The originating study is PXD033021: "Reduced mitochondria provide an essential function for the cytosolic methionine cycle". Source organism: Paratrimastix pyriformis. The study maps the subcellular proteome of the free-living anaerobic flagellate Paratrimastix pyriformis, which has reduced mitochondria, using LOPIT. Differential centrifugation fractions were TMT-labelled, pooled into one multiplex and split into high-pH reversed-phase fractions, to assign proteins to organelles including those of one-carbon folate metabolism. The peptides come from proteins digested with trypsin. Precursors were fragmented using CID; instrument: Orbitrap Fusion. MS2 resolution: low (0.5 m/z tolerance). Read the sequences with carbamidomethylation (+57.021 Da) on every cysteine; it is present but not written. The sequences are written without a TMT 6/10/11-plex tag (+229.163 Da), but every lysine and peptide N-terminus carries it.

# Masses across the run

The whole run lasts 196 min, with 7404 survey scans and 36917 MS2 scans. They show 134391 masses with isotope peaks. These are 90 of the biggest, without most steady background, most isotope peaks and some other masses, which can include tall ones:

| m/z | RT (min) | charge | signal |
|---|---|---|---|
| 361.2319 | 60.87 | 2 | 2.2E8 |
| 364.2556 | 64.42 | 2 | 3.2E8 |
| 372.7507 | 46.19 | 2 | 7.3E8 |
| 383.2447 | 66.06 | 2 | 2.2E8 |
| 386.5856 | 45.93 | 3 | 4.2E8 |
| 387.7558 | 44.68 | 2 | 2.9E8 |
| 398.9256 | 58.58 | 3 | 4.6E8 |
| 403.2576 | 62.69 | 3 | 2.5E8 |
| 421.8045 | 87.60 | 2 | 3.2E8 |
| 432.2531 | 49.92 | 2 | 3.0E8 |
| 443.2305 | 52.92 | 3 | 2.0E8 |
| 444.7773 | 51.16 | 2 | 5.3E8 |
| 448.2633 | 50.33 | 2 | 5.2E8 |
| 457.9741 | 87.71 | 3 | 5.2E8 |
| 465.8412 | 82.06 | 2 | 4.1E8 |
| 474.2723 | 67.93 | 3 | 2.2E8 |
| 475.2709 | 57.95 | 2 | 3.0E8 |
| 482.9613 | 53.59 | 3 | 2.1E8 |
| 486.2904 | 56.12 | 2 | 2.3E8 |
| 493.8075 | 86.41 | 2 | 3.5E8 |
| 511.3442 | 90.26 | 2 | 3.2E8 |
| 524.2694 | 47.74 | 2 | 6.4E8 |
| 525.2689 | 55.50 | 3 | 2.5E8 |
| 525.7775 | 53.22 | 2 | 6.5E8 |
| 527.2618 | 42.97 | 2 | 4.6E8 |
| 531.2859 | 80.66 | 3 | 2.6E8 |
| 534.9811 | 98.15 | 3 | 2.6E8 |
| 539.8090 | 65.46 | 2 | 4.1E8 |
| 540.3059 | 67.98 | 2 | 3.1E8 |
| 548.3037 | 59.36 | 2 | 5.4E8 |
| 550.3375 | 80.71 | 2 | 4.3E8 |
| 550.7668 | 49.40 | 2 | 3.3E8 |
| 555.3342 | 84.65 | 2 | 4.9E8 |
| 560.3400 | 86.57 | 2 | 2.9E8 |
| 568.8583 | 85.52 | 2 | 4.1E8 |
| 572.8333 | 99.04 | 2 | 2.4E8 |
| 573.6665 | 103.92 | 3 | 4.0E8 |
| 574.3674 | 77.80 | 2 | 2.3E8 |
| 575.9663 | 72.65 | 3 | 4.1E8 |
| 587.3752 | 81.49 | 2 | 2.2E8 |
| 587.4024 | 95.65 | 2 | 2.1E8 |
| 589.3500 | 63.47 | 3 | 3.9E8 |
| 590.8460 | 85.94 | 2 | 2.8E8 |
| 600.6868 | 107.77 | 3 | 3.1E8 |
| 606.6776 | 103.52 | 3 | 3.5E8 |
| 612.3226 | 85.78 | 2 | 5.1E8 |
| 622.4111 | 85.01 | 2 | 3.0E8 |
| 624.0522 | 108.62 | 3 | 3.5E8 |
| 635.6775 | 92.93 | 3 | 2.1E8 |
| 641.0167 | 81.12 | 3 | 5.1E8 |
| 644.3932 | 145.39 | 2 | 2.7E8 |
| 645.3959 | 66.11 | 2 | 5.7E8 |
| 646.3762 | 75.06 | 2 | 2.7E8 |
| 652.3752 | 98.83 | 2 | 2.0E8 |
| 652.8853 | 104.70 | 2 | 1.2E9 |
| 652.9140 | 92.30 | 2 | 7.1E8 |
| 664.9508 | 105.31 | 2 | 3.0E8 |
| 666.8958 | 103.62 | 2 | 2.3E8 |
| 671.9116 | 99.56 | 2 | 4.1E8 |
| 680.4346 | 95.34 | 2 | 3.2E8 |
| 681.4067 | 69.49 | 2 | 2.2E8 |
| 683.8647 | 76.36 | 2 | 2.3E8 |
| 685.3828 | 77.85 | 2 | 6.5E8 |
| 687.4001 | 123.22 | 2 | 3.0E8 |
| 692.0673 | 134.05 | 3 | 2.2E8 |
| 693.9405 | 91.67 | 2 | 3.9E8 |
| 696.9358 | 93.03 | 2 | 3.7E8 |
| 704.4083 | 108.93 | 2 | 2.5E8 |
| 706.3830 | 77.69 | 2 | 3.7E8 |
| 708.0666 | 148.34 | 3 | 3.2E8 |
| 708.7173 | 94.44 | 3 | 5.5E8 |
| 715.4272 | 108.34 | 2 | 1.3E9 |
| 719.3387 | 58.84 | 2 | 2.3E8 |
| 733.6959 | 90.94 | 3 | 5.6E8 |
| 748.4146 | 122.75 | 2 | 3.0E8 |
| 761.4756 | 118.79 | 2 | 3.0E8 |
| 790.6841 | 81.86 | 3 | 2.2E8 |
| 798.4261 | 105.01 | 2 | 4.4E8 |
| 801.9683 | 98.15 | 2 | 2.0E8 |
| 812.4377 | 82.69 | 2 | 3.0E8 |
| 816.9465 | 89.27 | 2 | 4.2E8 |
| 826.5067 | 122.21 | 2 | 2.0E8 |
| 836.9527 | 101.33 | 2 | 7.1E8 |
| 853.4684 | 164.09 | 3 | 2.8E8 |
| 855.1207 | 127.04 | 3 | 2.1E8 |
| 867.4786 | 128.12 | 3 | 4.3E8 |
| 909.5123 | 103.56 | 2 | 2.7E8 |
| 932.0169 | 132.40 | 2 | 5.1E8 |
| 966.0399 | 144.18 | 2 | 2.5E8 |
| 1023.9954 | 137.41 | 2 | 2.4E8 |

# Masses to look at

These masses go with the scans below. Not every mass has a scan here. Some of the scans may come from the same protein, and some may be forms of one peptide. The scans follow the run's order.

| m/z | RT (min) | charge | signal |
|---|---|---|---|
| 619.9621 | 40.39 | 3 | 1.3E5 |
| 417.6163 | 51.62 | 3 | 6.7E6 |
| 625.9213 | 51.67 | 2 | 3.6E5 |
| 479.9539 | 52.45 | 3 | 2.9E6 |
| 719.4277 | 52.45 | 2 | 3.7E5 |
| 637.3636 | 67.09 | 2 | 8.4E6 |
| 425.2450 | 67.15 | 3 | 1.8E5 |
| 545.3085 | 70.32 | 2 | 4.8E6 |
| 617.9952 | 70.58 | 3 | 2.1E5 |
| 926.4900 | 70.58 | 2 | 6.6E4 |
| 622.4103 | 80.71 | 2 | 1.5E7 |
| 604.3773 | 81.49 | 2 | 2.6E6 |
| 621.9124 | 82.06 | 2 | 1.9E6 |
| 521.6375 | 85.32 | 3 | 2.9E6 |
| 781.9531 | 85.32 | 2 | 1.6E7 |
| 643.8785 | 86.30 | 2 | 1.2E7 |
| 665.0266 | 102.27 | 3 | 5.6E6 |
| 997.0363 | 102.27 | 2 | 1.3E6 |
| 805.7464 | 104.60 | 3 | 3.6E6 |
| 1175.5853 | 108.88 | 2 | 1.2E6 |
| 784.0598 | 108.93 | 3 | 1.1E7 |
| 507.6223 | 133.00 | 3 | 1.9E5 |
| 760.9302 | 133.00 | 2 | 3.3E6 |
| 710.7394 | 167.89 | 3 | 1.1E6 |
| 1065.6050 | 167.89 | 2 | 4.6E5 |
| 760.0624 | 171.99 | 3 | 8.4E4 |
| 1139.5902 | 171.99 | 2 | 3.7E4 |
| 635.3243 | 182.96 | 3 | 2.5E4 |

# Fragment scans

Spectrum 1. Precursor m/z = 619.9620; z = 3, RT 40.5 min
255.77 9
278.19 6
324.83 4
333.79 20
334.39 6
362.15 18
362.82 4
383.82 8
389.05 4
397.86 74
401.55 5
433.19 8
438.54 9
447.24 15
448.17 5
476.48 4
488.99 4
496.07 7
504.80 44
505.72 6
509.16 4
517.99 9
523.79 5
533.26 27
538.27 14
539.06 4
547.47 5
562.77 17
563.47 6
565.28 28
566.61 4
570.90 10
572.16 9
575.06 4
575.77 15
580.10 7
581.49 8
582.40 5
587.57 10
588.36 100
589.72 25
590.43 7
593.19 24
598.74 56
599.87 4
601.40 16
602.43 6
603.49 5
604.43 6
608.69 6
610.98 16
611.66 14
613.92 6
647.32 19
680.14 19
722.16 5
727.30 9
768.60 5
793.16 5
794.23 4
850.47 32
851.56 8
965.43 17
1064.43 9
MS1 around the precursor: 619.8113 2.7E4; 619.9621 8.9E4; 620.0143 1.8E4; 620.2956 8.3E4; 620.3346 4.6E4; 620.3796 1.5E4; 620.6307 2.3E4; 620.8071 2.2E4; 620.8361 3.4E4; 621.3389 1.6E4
Ions assigned:
mz,ion
565.28,y4
850.47,y7 +GID
965.43,y8 +D
1064.43,y9 +V
538.27,b3 +NGH
333.79,b4²⁺ +Q
362.15,b5²⁺ +G
397.86,b6²⁺ +A
447.24,b7²⁺ +V
504.80,b8²⁺ +D
589.72,b10²⁺ +GI
647.32,b11²⁺ +D
851.56,y7 iso1
Best hit: NGHQGAVDGIDENM[Oxidation]R 99%

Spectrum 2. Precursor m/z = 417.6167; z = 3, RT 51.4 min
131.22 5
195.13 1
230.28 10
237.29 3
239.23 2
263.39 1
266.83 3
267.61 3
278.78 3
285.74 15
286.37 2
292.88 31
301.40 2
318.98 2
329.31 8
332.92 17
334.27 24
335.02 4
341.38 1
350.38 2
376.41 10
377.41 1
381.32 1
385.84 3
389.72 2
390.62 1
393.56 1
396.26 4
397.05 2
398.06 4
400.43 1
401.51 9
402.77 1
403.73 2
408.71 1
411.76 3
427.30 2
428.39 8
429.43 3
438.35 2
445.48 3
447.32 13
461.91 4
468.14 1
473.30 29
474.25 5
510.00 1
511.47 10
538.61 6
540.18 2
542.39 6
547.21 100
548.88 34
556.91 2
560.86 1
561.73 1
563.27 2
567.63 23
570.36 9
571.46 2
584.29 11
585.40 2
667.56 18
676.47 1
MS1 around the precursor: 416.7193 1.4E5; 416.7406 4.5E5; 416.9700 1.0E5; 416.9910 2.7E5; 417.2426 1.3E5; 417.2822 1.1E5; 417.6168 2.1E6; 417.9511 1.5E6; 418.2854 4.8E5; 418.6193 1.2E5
Ions assigned:
mz,ion
376.41,y1 +K
473.30,y2 +P
237.29,y2²⁺
570.36,y3 +P
285.74,y3²⁺
667.56,y4 +P
334.27,y4²⁺
461.91,y6²⁺ +VR
329.31,b1 +V
428.39,b2 +V
584.29,b3 +R
292.88,b3²⁺
438.35,b6²⁺ +PPP
301.40,a1
377.41,y1 iso1
429.43,b2 iso1
474.25,y2 iso1
571.46,y3 iso1
585.40,b3 iso1
Best hit: VVRPPPK 99%

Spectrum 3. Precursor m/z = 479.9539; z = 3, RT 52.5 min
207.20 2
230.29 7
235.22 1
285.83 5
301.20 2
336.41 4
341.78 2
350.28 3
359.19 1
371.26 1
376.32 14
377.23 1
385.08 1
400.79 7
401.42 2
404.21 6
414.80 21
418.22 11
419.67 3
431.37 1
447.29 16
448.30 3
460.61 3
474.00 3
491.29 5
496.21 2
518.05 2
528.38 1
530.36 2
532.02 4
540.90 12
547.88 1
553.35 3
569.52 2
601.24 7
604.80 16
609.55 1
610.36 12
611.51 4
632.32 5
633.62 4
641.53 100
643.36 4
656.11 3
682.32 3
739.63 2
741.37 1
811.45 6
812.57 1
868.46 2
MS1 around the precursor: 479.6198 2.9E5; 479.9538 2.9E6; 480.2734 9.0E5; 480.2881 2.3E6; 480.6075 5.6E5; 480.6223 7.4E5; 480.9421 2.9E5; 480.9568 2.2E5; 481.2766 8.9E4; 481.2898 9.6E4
Ions assigned:
mz,ion
376.32,y1 +K
447.29,y2 +A
610.36,y3 +Y
569.52,y7²⁺
285.83,b3²⁺ +AIR
350.28,b4²⁺ +E
414.80,b5²⁺ +E
532.02,b7²⁺ +YA
553.35,b3-NH3
811.45,b5-NH3
377.23,y1 iso1
448.30,y2 iso1
611.51,y3 iso1
812.57,b5-NH3 iso1
Best hit: AIREEYAK 99%

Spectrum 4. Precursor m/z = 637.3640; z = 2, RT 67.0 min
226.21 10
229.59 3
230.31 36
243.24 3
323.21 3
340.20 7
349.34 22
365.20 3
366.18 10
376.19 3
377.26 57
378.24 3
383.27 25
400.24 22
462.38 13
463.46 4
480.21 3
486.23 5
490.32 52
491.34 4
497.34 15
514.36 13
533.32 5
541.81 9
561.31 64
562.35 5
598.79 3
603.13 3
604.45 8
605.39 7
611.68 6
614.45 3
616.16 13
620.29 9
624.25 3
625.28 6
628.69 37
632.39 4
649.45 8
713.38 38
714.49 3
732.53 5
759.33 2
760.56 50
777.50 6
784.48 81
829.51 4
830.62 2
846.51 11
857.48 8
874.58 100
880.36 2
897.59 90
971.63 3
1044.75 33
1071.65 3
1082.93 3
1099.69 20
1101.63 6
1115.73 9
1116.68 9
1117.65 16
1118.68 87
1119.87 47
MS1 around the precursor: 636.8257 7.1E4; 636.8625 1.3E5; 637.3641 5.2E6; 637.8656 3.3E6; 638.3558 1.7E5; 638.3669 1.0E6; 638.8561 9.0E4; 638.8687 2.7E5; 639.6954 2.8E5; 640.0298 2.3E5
Ions assigned:
mz,ion
400.24,y3 +PQR
514.36,y4 +N
713.38,y6 +AQ
784.48,y7 +A
897.59,y8 +L
377.26,b1 +F
490.32,b2 +L
561.31,b3 +A
632.39,b4 +A
760.56,b5 +Q
874.58,b6 +N
971.63,b7 +P
1099.69,b8 +Q
383.27,y3-NH3
497.34,y4-NH3
625.28,y5-NH3
614.45,b4-H2O
857.48,b6-NH3
349.34,a1
462.38,a2
604.45,a4
732.53,a5
1071.65,a8
628.69,parent-H2O²⁺
378.24,b1 iso1
491.34,b2 iso1
562.35,b3 iso1
714.49,y6 iso1
Best hit: FLAAQNPQR 99%

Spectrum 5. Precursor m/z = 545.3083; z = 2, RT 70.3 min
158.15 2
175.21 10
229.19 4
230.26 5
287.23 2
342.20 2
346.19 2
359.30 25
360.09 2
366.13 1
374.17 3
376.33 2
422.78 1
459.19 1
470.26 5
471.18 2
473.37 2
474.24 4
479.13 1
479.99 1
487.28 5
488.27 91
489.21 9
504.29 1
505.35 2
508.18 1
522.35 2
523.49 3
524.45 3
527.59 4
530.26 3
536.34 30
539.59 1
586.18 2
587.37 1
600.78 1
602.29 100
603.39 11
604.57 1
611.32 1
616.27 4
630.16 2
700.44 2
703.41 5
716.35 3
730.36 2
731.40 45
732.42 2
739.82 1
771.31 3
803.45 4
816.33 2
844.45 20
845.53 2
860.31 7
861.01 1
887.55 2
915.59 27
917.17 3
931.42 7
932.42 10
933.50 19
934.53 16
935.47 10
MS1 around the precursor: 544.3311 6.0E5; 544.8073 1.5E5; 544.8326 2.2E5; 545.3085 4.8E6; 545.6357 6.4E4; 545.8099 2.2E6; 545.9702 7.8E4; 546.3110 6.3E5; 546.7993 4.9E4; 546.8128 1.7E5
Ions assigned:
mz,ion
175.21,y1 +R
359.30,y3 +LA
488.27,y4 +E
716.35,y6 +LD
803.45,y7 +S
287.23,b1 +G
374.17,b2 +S
487.28,b3 +L
602.29,b4 +D
731.40,b5 +E
844.45,b6 +L
915.59,b7 +A
229.19,y2-NH3
703.41,a5
887.55,a7
536.34,parent-H2O²⁺
489.21,y4 iso1
732.42,b5 iso1
845.53,b6 iso1
Best hit: GSLDELAR 99%

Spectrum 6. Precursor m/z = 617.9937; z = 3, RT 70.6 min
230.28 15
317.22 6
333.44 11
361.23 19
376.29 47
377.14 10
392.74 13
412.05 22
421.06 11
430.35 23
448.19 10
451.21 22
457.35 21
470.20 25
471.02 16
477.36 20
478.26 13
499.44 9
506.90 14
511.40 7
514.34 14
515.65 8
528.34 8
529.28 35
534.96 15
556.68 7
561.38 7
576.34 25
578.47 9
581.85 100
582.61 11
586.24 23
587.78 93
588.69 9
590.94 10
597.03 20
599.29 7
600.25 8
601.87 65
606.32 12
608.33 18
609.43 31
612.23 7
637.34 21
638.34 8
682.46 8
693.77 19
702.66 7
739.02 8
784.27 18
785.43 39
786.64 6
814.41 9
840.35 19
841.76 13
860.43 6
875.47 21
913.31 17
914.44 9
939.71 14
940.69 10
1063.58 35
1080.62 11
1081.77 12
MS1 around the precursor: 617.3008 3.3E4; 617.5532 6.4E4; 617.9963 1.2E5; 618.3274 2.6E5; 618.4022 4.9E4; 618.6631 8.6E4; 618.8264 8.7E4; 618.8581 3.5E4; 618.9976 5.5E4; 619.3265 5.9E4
Ions assigned:
mz,ion
376.29,y1 +K
477.36,y2 +T
637.34,y3 +C
784.27,y4 +M[Oxidation]
392.74,y4²⁺
913.31,y5 +E
457.35,y5²⁺
506.90,y6²⁺ +V
586.24,y8²⁺ +SA
514.34,b3 +VGQ
682.46,b5 +PA
840.35,b7 +SA
421.06,b7²⁺
470.20,b8²⁺ +V
534.96,b9²⁺ +E
608.33,b10²⁺ +M[Oxidation]
739.02,b12²⁺ +CT
599.29,b10-H2O²⁺
377.14,y1 iso1
638.34,y3 iso1
914.44,y5 iso1
Best hit: VGQPASAVEM[Oxidation]CTK 99%

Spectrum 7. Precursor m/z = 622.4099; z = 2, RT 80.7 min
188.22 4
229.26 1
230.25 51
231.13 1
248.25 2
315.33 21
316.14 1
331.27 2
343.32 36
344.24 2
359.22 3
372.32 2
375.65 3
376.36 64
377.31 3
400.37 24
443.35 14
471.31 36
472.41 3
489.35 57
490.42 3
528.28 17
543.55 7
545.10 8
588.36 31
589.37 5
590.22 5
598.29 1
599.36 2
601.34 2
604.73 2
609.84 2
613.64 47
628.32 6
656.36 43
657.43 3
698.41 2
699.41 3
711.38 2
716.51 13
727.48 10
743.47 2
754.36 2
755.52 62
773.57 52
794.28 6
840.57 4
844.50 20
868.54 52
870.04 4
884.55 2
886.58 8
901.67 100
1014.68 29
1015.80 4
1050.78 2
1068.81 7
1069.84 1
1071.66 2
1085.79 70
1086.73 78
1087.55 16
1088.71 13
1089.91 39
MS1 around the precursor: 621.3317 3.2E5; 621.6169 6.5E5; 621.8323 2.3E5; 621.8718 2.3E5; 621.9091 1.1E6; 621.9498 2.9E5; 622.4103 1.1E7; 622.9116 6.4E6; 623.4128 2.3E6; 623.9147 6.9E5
Ions assigned:
mz,ion
376.36,y1 +K
489.35,y2 +I
588.36,y3 +V
716.51,y4 +Q
773.57,y5 +G
844.50,y6 +A
901.67,y7 +G
343.32,b1 +L
400.37,b2 +G
471.31,b3 +A
528.28,b4 +G
656.36,b5 +Q
755.52,b6 +V
868.54,b7 +I
359.22,y1-NH3
698.41,y4-H2O
699.41,y4-NH3
315.33,a1
443.35,a3
628.32,a5
727.48,a6
840.57,a7
613.64,parent-H2O²⁺
377.31,y1 iso1
490.42,y2 iso1
589.37,y3 iso1
657.43,b5 iso1
Best hit: LGAGQVIK 99%

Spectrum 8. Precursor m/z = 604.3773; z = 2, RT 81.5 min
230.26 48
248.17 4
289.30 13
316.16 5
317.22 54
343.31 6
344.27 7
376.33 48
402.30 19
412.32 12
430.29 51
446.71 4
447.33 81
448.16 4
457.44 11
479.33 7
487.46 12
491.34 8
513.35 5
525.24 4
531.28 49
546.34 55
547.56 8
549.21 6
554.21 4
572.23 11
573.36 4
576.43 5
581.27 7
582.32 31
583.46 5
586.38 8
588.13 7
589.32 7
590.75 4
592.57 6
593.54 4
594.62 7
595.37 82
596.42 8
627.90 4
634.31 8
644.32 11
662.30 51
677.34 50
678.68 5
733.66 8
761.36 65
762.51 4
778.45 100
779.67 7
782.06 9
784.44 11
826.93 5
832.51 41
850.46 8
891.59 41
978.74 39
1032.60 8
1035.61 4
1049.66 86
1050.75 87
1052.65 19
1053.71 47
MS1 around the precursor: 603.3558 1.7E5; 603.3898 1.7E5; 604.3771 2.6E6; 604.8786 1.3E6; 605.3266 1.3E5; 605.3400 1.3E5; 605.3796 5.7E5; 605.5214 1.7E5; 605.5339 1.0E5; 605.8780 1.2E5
Ions assigned:
mz,ion
376.33,y1 +K
447.33,y2 +A
546.34,y3 +V
677.34,y4 +M
778.45,y5 +T
891.59,y6 +I
317.22,b1 +S
430.29,b2 +I
531.28,b3 +T
662.30,b4 +M
761.36,b5 +V
832.51,b6 +A
412.32,b2-H2O
513.35,b3-H2O
644.32,b4-H2O
289.30,a1
402.30,a2
634.31,a4
595.37,parent-H2O²⁺
448.16,y2 iso1
762.51,b5 iso1
Best hit: SITMVAK 99%

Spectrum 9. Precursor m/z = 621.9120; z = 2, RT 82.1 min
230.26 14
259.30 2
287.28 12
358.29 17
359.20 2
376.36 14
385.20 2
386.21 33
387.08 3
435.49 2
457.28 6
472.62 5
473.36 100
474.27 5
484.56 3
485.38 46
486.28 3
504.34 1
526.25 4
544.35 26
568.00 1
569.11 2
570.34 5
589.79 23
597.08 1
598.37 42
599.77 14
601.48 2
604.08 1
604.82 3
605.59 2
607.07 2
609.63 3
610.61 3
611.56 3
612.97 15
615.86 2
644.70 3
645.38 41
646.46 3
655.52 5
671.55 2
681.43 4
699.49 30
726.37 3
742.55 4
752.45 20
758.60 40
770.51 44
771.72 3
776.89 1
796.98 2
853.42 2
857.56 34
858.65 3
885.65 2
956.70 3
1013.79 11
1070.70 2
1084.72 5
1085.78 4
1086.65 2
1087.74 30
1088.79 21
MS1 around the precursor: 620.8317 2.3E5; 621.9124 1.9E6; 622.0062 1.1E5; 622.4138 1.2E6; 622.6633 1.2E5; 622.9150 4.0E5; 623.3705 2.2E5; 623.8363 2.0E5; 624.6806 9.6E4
Ions assigned:
mz,ion
376.36,y1 +K
473.36,y2 +P
544.35,y3 +A
645.38,y4 +T
758.60,y5 +I
857.56,y6 +V
956.70,y7 +V
287.28,b1 +G
386.21,b2 +V
485.38,b3 +V
598.37,b4 +I
699.49,b5 +T
770.51,b6 +A
681.43,b5-H2O
752.45,b6-H2O
259.30,a1
457.28,a3
742.55,a6
358.29,a2 or y1-H2O
612.97,parent-H2O²⁺
387.08,b2 iso1
474.27,y2 iso1
486.28,b3 iso1
646.46,y4 iso1
858.65,y6 iso1
Best hit: GVVITAPK 99%

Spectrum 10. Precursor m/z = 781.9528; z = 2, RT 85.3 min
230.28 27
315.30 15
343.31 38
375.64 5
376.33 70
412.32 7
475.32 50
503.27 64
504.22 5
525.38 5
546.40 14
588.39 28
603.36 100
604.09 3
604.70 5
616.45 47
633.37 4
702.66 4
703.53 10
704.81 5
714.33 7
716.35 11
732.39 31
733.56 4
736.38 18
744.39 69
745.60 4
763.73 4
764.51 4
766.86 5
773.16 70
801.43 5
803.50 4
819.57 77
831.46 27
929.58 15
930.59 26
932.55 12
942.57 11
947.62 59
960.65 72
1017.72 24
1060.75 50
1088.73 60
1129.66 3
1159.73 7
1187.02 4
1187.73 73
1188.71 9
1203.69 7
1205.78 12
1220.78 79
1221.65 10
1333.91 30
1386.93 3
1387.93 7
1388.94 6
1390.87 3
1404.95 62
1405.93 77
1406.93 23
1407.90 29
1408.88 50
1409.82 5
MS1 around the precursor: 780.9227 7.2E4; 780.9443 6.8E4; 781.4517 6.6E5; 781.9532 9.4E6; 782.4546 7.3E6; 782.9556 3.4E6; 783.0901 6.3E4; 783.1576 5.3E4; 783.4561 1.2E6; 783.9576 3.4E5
Ions assigned:
mz,ion
376.33,y1 +K
546.40,y3 +AV
603.36,y4 +G
732.39,y5 +E
819.57,y6 +S
947.62,y7 +Q
1060.75,y8 +I
1220.78,y9 +C
343.31,b1 +L
503.27,b2 +C
616.45,b3 +I
744.39,b4 +Q
831.46,b5 +S
960.65,b6 +E
1017.72,b7 +G
1088.73,b8 +A
1187.73,b9 +V
801.43,y6-H2O
929.58,y7-H2O
930.59,y7-NH3
1203.69,y9-NH3
942.57,b6-H2O
315.30,a1
588.39,a3
716.35,a4
803.50,a5
932.55,a6
1159.73,a9
475.32,y2 or a2
773.16,parent-H2O²⁺
504.22,b2 iso1
733.56,y5 iso1
1188.71,b9 iso1
1221.65,y9 iso1
Best hit: LCIQSEGAVK 99%

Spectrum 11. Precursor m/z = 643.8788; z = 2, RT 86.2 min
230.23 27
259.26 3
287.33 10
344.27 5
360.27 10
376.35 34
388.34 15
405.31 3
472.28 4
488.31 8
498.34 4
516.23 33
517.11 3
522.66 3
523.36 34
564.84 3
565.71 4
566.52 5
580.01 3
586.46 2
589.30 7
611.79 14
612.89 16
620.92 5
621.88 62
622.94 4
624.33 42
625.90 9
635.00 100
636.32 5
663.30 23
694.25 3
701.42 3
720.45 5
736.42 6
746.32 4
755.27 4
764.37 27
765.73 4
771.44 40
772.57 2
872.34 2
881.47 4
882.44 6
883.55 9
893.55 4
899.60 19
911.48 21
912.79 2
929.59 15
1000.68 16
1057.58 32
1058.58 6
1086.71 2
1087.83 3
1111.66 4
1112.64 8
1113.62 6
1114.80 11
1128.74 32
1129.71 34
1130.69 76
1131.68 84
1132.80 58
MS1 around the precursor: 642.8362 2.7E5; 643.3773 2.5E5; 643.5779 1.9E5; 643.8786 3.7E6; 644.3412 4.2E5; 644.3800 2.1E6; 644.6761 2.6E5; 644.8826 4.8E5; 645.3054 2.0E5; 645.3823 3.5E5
Ions assigned:
mz,ion
376.35,y1 +K
523.36,y2 +F
624.33,y3 +T
771.44,y4 +F
899.60,y5 +Q
1000.68,y6 +T
287.33,b1 +G
388.34,b2 +T
516.23,b3 +Q
663.30,b4 +F
764.37,b5 +T
911.48,b6 +F
881.47,y5-H2O
882.44,y5-NH3
498.34,b3-H2O
746.32,b5-H2O
893.55,b6-H2O
259.26,a1
360.27,a2
488.31,a3
736.42,a5
883.55,a6
635.00,parent-H2O²⁺
517.11,b3 iso1
772.57,y4 iso1
Best hit: GTQFTFK 99%

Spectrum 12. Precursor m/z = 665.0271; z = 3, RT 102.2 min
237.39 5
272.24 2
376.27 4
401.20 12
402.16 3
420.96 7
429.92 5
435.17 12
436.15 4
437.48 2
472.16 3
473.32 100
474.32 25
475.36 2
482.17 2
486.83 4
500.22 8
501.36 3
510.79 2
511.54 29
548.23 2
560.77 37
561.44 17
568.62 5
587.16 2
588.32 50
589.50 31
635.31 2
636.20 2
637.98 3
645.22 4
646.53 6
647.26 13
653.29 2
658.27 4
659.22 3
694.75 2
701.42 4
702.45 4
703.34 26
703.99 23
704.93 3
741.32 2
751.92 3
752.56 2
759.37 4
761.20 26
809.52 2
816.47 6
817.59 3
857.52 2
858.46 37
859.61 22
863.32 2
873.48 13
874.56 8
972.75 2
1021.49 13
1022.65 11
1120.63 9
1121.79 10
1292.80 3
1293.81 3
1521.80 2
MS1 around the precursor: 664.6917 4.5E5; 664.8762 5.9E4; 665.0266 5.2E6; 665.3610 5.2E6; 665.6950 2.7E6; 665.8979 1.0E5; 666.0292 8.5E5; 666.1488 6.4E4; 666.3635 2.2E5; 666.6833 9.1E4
Ions assigned:
mz,ion
376.27,y1 +K
473.32,y2 +P
237.39,y2²⁺
588.32,y3 +D
701.42,y4 +L
816.47,y5 +D
873.48,y6 +G
437.48,y6²⁺
486.83,y7²⁺ +V
703.99,y11²⁺
1521.80,y12 +D
472.16,b2 +NQ
587.16,b3 +D
658.27,b4 +A
759.37,b5 +T
858.46,b6 +V
1021.49,b7 +Y
511.54,b7²⁺
1120.63,b8 +V
560.77,b8²⁺
1292.80,b10 +GD
647.26,b10²⁺
703.34,b11²⁺ +L
809.52,b13²⁺ +DP
637.98,b10-H2O²⁺
751.92,b12-H2O²⁺
761.20,b12²⁺ or y12²⁺
474.32,y2 iso1
817.59,y5 iso1
859.61,b6 iso1
874.56,y6 iso1
1293.81,b10 iso1
Best hit: NQDATVYVGDLDPK 99%

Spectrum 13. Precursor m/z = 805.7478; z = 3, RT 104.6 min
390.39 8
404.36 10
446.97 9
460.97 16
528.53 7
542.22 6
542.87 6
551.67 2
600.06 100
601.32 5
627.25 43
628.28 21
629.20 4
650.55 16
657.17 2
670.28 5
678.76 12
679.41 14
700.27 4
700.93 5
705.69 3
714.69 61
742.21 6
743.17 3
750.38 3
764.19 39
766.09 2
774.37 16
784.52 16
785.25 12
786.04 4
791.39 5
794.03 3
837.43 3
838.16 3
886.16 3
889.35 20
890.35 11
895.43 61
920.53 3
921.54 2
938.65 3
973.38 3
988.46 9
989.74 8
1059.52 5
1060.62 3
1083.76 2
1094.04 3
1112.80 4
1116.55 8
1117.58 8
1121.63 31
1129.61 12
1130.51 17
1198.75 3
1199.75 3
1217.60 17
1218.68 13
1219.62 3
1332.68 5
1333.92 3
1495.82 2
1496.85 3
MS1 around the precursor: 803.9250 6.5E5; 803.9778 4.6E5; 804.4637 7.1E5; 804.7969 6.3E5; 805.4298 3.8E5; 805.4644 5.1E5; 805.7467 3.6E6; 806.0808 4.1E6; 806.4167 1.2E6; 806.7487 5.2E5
Ions assigned:
mz,ion
627.25,y5
742.21,y6 +D
889.35,y7 +F
988.46,y8 +V
1059.52,y9 +A
1116.55,y10 +G
1217.60,y11 +T
1332.68,y12 +D
1495.82,y13 +Y
404.36,b3²⁺ +KGY
920.53,b4 +L
460.97,b4²⁺
1083.76,b5 +Y
1198.75,b6 +D
600.06,b6²⁺
650.55,b7²⁺ +T
678.76,b8²⁺ +G
714.69,b9²⁺ +A
764.19,b10²⁺ +V
837.43,b11²⁺ +F
895.43,b12²⁺ +D
938.65,b13²⁺ +S
628.28,y5 iso1
743.17,y6 iso1
890.35,y7 iso1
921.54,b4 iso1
1060.62,y9 iso1
1218.68,y11 iso1
Best hit: KGYLYDTGAVFDSSYDR 99%

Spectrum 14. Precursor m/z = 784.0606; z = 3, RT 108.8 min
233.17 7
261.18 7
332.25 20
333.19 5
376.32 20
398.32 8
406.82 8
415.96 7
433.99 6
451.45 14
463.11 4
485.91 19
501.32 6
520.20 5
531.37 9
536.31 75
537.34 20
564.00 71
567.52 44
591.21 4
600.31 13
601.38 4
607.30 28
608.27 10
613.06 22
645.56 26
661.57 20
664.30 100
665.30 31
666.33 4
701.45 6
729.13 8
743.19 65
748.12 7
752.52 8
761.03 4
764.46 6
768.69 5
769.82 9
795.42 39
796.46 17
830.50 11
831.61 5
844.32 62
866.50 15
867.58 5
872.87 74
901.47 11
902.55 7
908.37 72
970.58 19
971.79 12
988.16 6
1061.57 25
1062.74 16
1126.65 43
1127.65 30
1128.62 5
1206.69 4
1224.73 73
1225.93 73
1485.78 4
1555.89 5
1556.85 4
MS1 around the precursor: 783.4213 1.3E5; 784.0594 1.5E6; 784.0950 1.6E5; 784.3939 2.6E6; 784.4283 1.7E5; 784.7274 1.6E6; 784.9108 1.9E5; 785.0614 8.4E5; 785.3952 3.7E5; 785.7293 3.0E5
Ions assigned:
mz,ion
376.32,y1 +K
536.31,y2 +C
607.30,y3 +A
664.30,y4 +G
795.42,y5 +M
398.32,y5²⁺
866.50,y6 +A
433.99,y6²⁺
1126.65,y8 +PY
564.00,y8²⁺
645.56,y9²⁺ +Y
761.03,y11²⁺ +AC
501.32,b3 +TGI
600.31,b4 +V
701.45,b5 +T
830.50,b6 +E
901.47,b7 +A
451.45,b7²⁺
1061.57,b8 +C
531.37,b8²⁺
1224.73,b9 +Y
613.06,b9²⁺
661.57,b10²⁺ +P
743.19,b11²⁺ +Y
1555.89,b12 +A
844.32,b13²⁺ +M
872.87,b14²⁺ +G
908.37,b15²⁺ +A
988.16,b16²⁺ +C
752.52,y11-NH3²⁺
1206.69,b9-H2O
537.34,y2 iso1
601.38,b4 iso1
608.27,y3 iso1
665.30,y4 iso1
796.46,y5 iso1
831.61,b6 iso1
867.58,y6 iso1
902.55,b7 iso1
1062.74,b8 iso1
1127.65,y8 iso1
1556.85,b12 iso1
Best hit: TGIVTEACYPYAMGACK 99%

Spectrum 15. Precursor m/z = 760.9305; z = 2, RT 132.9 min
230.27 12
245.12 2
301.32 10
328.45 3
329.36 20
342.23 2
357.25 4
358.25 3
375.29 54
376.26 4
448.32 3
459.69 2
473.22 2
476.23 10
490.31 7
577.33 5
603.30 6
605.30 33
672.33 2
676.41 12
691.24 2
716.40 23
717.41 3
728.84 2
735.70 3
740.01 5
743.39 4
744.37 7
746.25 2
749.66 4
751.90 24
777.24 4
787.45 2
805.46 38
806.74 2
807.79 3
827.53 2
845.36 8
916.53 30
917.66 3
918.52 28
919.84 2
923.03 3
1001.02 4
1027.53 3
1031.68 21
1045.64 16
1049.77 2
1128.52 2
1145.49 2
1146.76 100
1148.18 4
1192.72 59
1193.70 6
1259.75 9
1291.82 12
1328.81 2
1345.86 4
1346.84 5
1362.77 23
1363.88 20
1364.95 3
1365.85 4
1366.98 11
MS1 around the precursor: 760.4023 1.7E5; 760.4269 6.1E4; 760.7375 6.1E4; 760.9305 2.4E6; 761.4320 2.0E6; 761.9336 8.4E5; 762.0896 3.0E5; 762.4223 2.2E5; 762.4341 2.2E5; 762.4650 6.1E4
Ions assigned:
mz,ion
375.29,y3 +ISR
490.31,y4 +D
603.30,y5 +L
716.40,y6 +L
845.36,y7 +E
916.53,y8 +A
1045.64,y9 +E
1192.72,y10 +F
329.36,b1 +V
476.23,b2 +F
605.30,b3 +E
676.41,b4 +A
805.46,b5 +E
918.52,b6 +L
1031.68,b7 +L
1146.76,b8 +D
1259.75,b9 +I
1346.84,b10 +S
245.12,y2-NH3
357.25,y3-H2O
473.22,y4-NH3
827.53,y7-H2O
1027.53,y9-H2O
787.45,b5-H2O
1128.52,b8-H2O
1328.81,b10-H2O
301.32,a1
448.32,a2
577.33,a3
751.90,parent-H2O²⁺
376.26,y3 iso1
717.41,y6 iso1
917.66,y8 iso1
1193.70,y10 iso1
Best hit: VFEAELLDISR 99%

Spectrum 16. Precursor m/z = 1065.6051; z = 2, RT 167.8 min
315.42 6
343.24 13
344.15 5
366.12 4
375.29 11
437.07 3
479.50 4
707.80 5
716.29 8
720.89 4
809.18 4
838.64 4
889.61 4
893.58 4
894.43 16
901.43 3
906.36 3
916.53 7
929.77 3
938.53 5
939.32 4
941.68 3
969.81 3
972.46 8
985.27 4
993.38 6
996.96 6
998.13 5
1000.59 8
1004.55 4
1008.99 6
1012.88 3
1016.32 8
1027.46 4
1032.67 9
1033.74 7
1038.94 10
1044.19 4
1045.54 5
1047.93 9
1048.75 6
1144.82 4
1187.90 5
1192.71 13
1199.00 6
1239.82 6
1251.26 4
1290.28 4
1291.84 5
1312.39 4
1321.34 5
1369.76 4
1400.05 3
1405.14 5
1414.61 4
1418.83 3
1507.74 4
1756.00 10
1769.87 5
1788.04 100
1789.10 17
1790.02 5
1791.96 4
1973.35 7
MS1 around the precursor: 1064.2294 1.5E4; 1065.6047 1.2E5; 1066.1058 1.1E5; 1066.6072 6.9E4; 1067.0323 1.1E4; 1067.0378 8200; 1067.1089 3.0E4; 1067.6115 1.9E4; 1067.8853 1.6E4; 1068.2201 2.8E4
Compared with scan 15, this peptide measures about 609.35 Da heavier. The peaks in common include scan 15's y3, y8, y9 and y10. Moved by the same mass: that scan's b1 to 938.53 (b8 here), b8 to 1756.00 (b15 here).
Ions assigned:
mz,ion
375.29,y3 +ISR
916.53,y8
1045.54,y9 +E
1192.71,y10 +F
1291.84,y11 +V
1788.04,y17
894.43,y17²⁺
343.24,b1 +I
938.53,b8
1756.00,b15
1769.87,y17-H2O
315.42,a1
1789.10,y17 iso1
Best hit: IPGGATLVFEAELLDISR 90%

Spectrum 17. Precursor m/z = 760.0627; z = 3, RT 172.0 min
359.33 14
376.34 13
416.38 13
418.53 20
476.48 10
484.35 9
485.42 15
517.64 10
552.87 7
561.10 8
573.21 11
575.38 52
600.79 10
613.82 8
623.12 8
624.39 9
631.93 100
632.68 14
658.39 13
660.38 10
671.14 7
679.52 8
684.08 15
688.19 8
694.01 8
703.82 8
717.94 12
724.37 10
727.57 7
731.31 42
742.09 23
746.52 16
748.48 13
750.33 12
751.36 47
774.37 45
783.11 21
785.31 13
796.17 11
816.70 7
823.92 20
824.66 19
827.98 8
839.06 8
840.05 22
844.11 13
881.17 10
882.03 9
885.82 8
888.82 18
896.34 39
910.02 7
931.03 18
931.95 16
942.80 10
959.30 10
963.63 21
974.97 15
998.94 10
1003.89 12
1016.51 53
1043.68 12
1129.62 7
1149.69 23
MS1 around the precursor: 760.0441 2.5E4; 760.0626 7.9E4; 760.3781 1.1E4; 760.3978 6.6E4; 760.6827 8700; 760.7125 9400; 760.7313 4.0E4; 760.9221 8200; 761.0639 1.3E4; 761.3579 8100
Ions assigned:
mz,ion
731.31,y6
959.30,y8 +DI
1016.51,y9 +G
1129.62,y10 +I
658.39,y11²⁺ +W
476.48,b2 +FV
751.36,b4 +FQ
963.63,b6 +PD
1149.69,b7 +W
575.38,b7²⁺
631.93,b8²⁺ +I
660.38,b9²⁺ +G
717.94,b10²⁺ +D
774.37,b11²⁺ +I
823.92,b12²⁺ +V
931.03,b14²⁺ +DV
1043.68,b16-H2O²⁺
Best hit: FVFQPDWIGDIVDVQDR 99%

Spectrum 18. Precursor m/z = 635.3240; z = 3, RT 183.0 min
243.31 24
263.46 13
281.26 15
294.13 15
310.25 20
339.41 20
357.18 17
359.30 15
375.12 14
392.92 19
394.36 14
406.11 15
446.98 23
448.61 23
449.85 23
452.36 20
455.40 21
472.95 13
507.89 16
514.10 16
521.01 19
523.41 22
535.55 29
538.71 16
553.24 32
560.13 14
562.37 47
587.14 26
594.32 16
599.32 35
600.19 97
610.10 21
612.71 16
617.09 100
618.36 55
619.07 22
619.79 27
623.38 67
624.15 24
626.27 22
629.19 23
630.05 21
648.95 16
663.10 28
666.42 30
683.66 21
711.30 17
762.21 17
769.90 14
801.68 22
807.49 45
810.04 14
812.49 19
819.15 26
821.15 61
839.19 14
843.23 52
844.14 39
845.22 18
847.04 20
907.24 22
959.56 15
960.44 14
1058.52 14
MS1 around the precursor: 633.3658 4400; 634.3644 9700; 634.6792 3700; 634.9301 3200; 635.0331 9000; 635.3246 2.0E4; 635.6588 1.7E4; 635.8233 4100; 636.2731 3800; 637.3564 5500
Ions assigned: no assignments
Best hit: no reliable match

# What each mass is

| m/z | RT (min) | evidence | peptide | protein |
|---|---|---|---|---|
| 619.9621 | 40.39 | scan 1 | NGHQGAVDGIDENM[Oxidation]R | Amidohydrolase family protein (A0ABQ8UP84) |
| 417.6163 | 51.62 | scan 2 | VVRPPPK | peptidylprolyl isomerase (A0ABQ8UN35) |
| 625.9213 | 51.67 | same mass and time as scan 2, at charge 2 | VVRPPPK | peptidylprolyl isomerase (A0ABQ8UN35) |
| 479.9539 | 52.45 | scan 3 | AIREEYAK | peptidylprolyl isomerase (A0ABQ8UNC5) |
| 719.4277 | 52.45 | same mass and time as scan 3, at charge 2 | AIREEYAK | peptidylprolyl isomerase (A0ABQ8UNC5) |
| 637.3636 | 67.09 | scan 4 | FLAAQNPQR | Splicing factor 3B subunit 4 (A0ABQ8UNE3) |
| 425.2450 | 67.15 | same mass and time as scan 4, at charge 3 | FLAAQNPQR | Splicing factor 3B subunit 4 (A0ABQ8UNE3) |
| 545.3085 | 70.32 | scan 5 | GSLDELAR | Amidohydrolase family protein (A0ABQ8UP84) |
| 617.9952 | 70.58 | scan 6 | VGQPASAVEM[Oxidation]CTK | peptidylprolyl isomerase (A0ABQ8UNC5) |
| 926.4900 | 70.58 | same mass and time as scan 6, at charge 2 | VGQPASAVEM[Oxidation]CTK | peptidylprolyl isomerase (A0ABQ8UNC5) |
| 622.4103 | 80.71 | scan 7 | LGAGQVIK | peptidylprolyl isomerase (A0ABQ8UN35) |
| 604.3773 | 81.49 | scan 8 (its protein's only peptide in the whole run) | SITMVAK | Adhesin domain-containing protein (A0ABQ8UMH5) (rests on one peptide) |
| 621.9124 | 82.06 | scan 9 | GVVITAPK | Splicing factor 3B subunit 4 (A0ABQ8UNE3) |
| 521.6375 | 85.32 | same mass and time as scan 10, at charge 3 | LCIQSEGAVK | Cathepsin B (A0ABQ8UJB0) |
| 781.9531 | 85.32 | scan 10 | LCIQSEGAVK | Cathepsin B (A0ABQ8UJB0) |
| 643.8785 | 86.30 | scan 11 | GTQFTFK | peptidylprolyl isomerase (A0ABQ8UNC5) |
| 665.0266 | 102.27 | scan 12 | NQDATVYVGDLDPK | Splicing factor 3B subunit 4 (A0ABQ8UNE3) |
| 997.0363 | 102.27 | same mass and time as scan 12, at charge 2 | NQDATVYVGDLDPK | Splicing factor 3B subunit 4 (A0ABQ8UNE3) |
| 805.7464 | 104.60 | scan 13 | KGYLYDTGAVFDSSYDR | peptidylprolyl isomerase (A0ABQ8UN35) |
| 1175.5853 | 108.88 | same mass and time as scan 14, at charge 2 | TGIVTEACYPYAMGACK | Cathepsin B (A0ABQ8UJB0) |
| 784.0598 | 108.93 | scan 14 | TGIVTEACYPYAMGACK | Cathepsin B (A0ABQ8UJB0) |
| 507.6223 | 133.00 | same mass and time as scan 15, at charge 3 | VFEAELLDISR | peptidylprolyl isomerase (A0ABQ8UN35) |
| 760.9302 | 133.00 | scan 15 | VFEAELLDISR | peptidylprolyl isomerase (A0ABQ8UN35) |
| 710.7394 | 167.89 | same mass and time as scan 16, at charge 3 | IPGGATLVFEAELLDISR | peptidylprolyl isomerase (A0ABQ8UN35) |
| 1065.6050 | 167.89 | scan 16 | IPGGATLVFEAELLDISR | peptidylprolyl isomerase (A0ABQ8UN35) |
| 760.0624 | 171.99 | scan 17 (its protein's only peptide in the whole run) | FVFQPDWIGDIVDVQDR | Squalene-tetrahymanol cyclase (A0ABQ8UHK5) (rests on one peptide) |
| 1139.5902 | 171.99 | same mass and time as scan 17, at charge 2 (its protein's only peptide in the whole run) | FVFQPDWIGDIVDVQDR | Squalene-tetrahymanol cyclase (A0ABQ8UHK5) (rests on one peptide) |
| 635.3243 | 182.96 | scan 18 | unassigned | - |

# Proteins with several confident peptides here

- Scans 1 and 5: 2 peptides of Amidohydrolase family protein (PAPYR_5732, A0ABQ8UP84). These scans cover residues 141-148 and 167-181 of its 457 residues.
- Scans 2, 7, 13, 15 and 16: 5 peptides of peptidylprolyl isomerase (PAPYR_3226, A0ABQ8UN35). These scans cover residues 25-31, 61-77, 85-92 and 126-143 of its 148 residues.
- Scans 3, 6 and 11: 3 peptides of peptidylprolyl isomerase (PAPYR_3706, A0ABQ8UNC5). These scans cover residues 62-68, 189-201 and 274-281 of its 385 residues.
- Scans 4, 9 and 12: 3 peptides of Splicing factor 3B subunit 4 (PAPYR_4059, A0ABQ8UNE3). These scans cover residues 8-21, 122-129 and 192-200 of its 307 residues.
- Scans 10 and 14: 2 peptides of Cathepsin B (PAPYR_4851, A0ABQ8UJB0). These scans cover residues 115-124 and 157-173 of its 308 residues.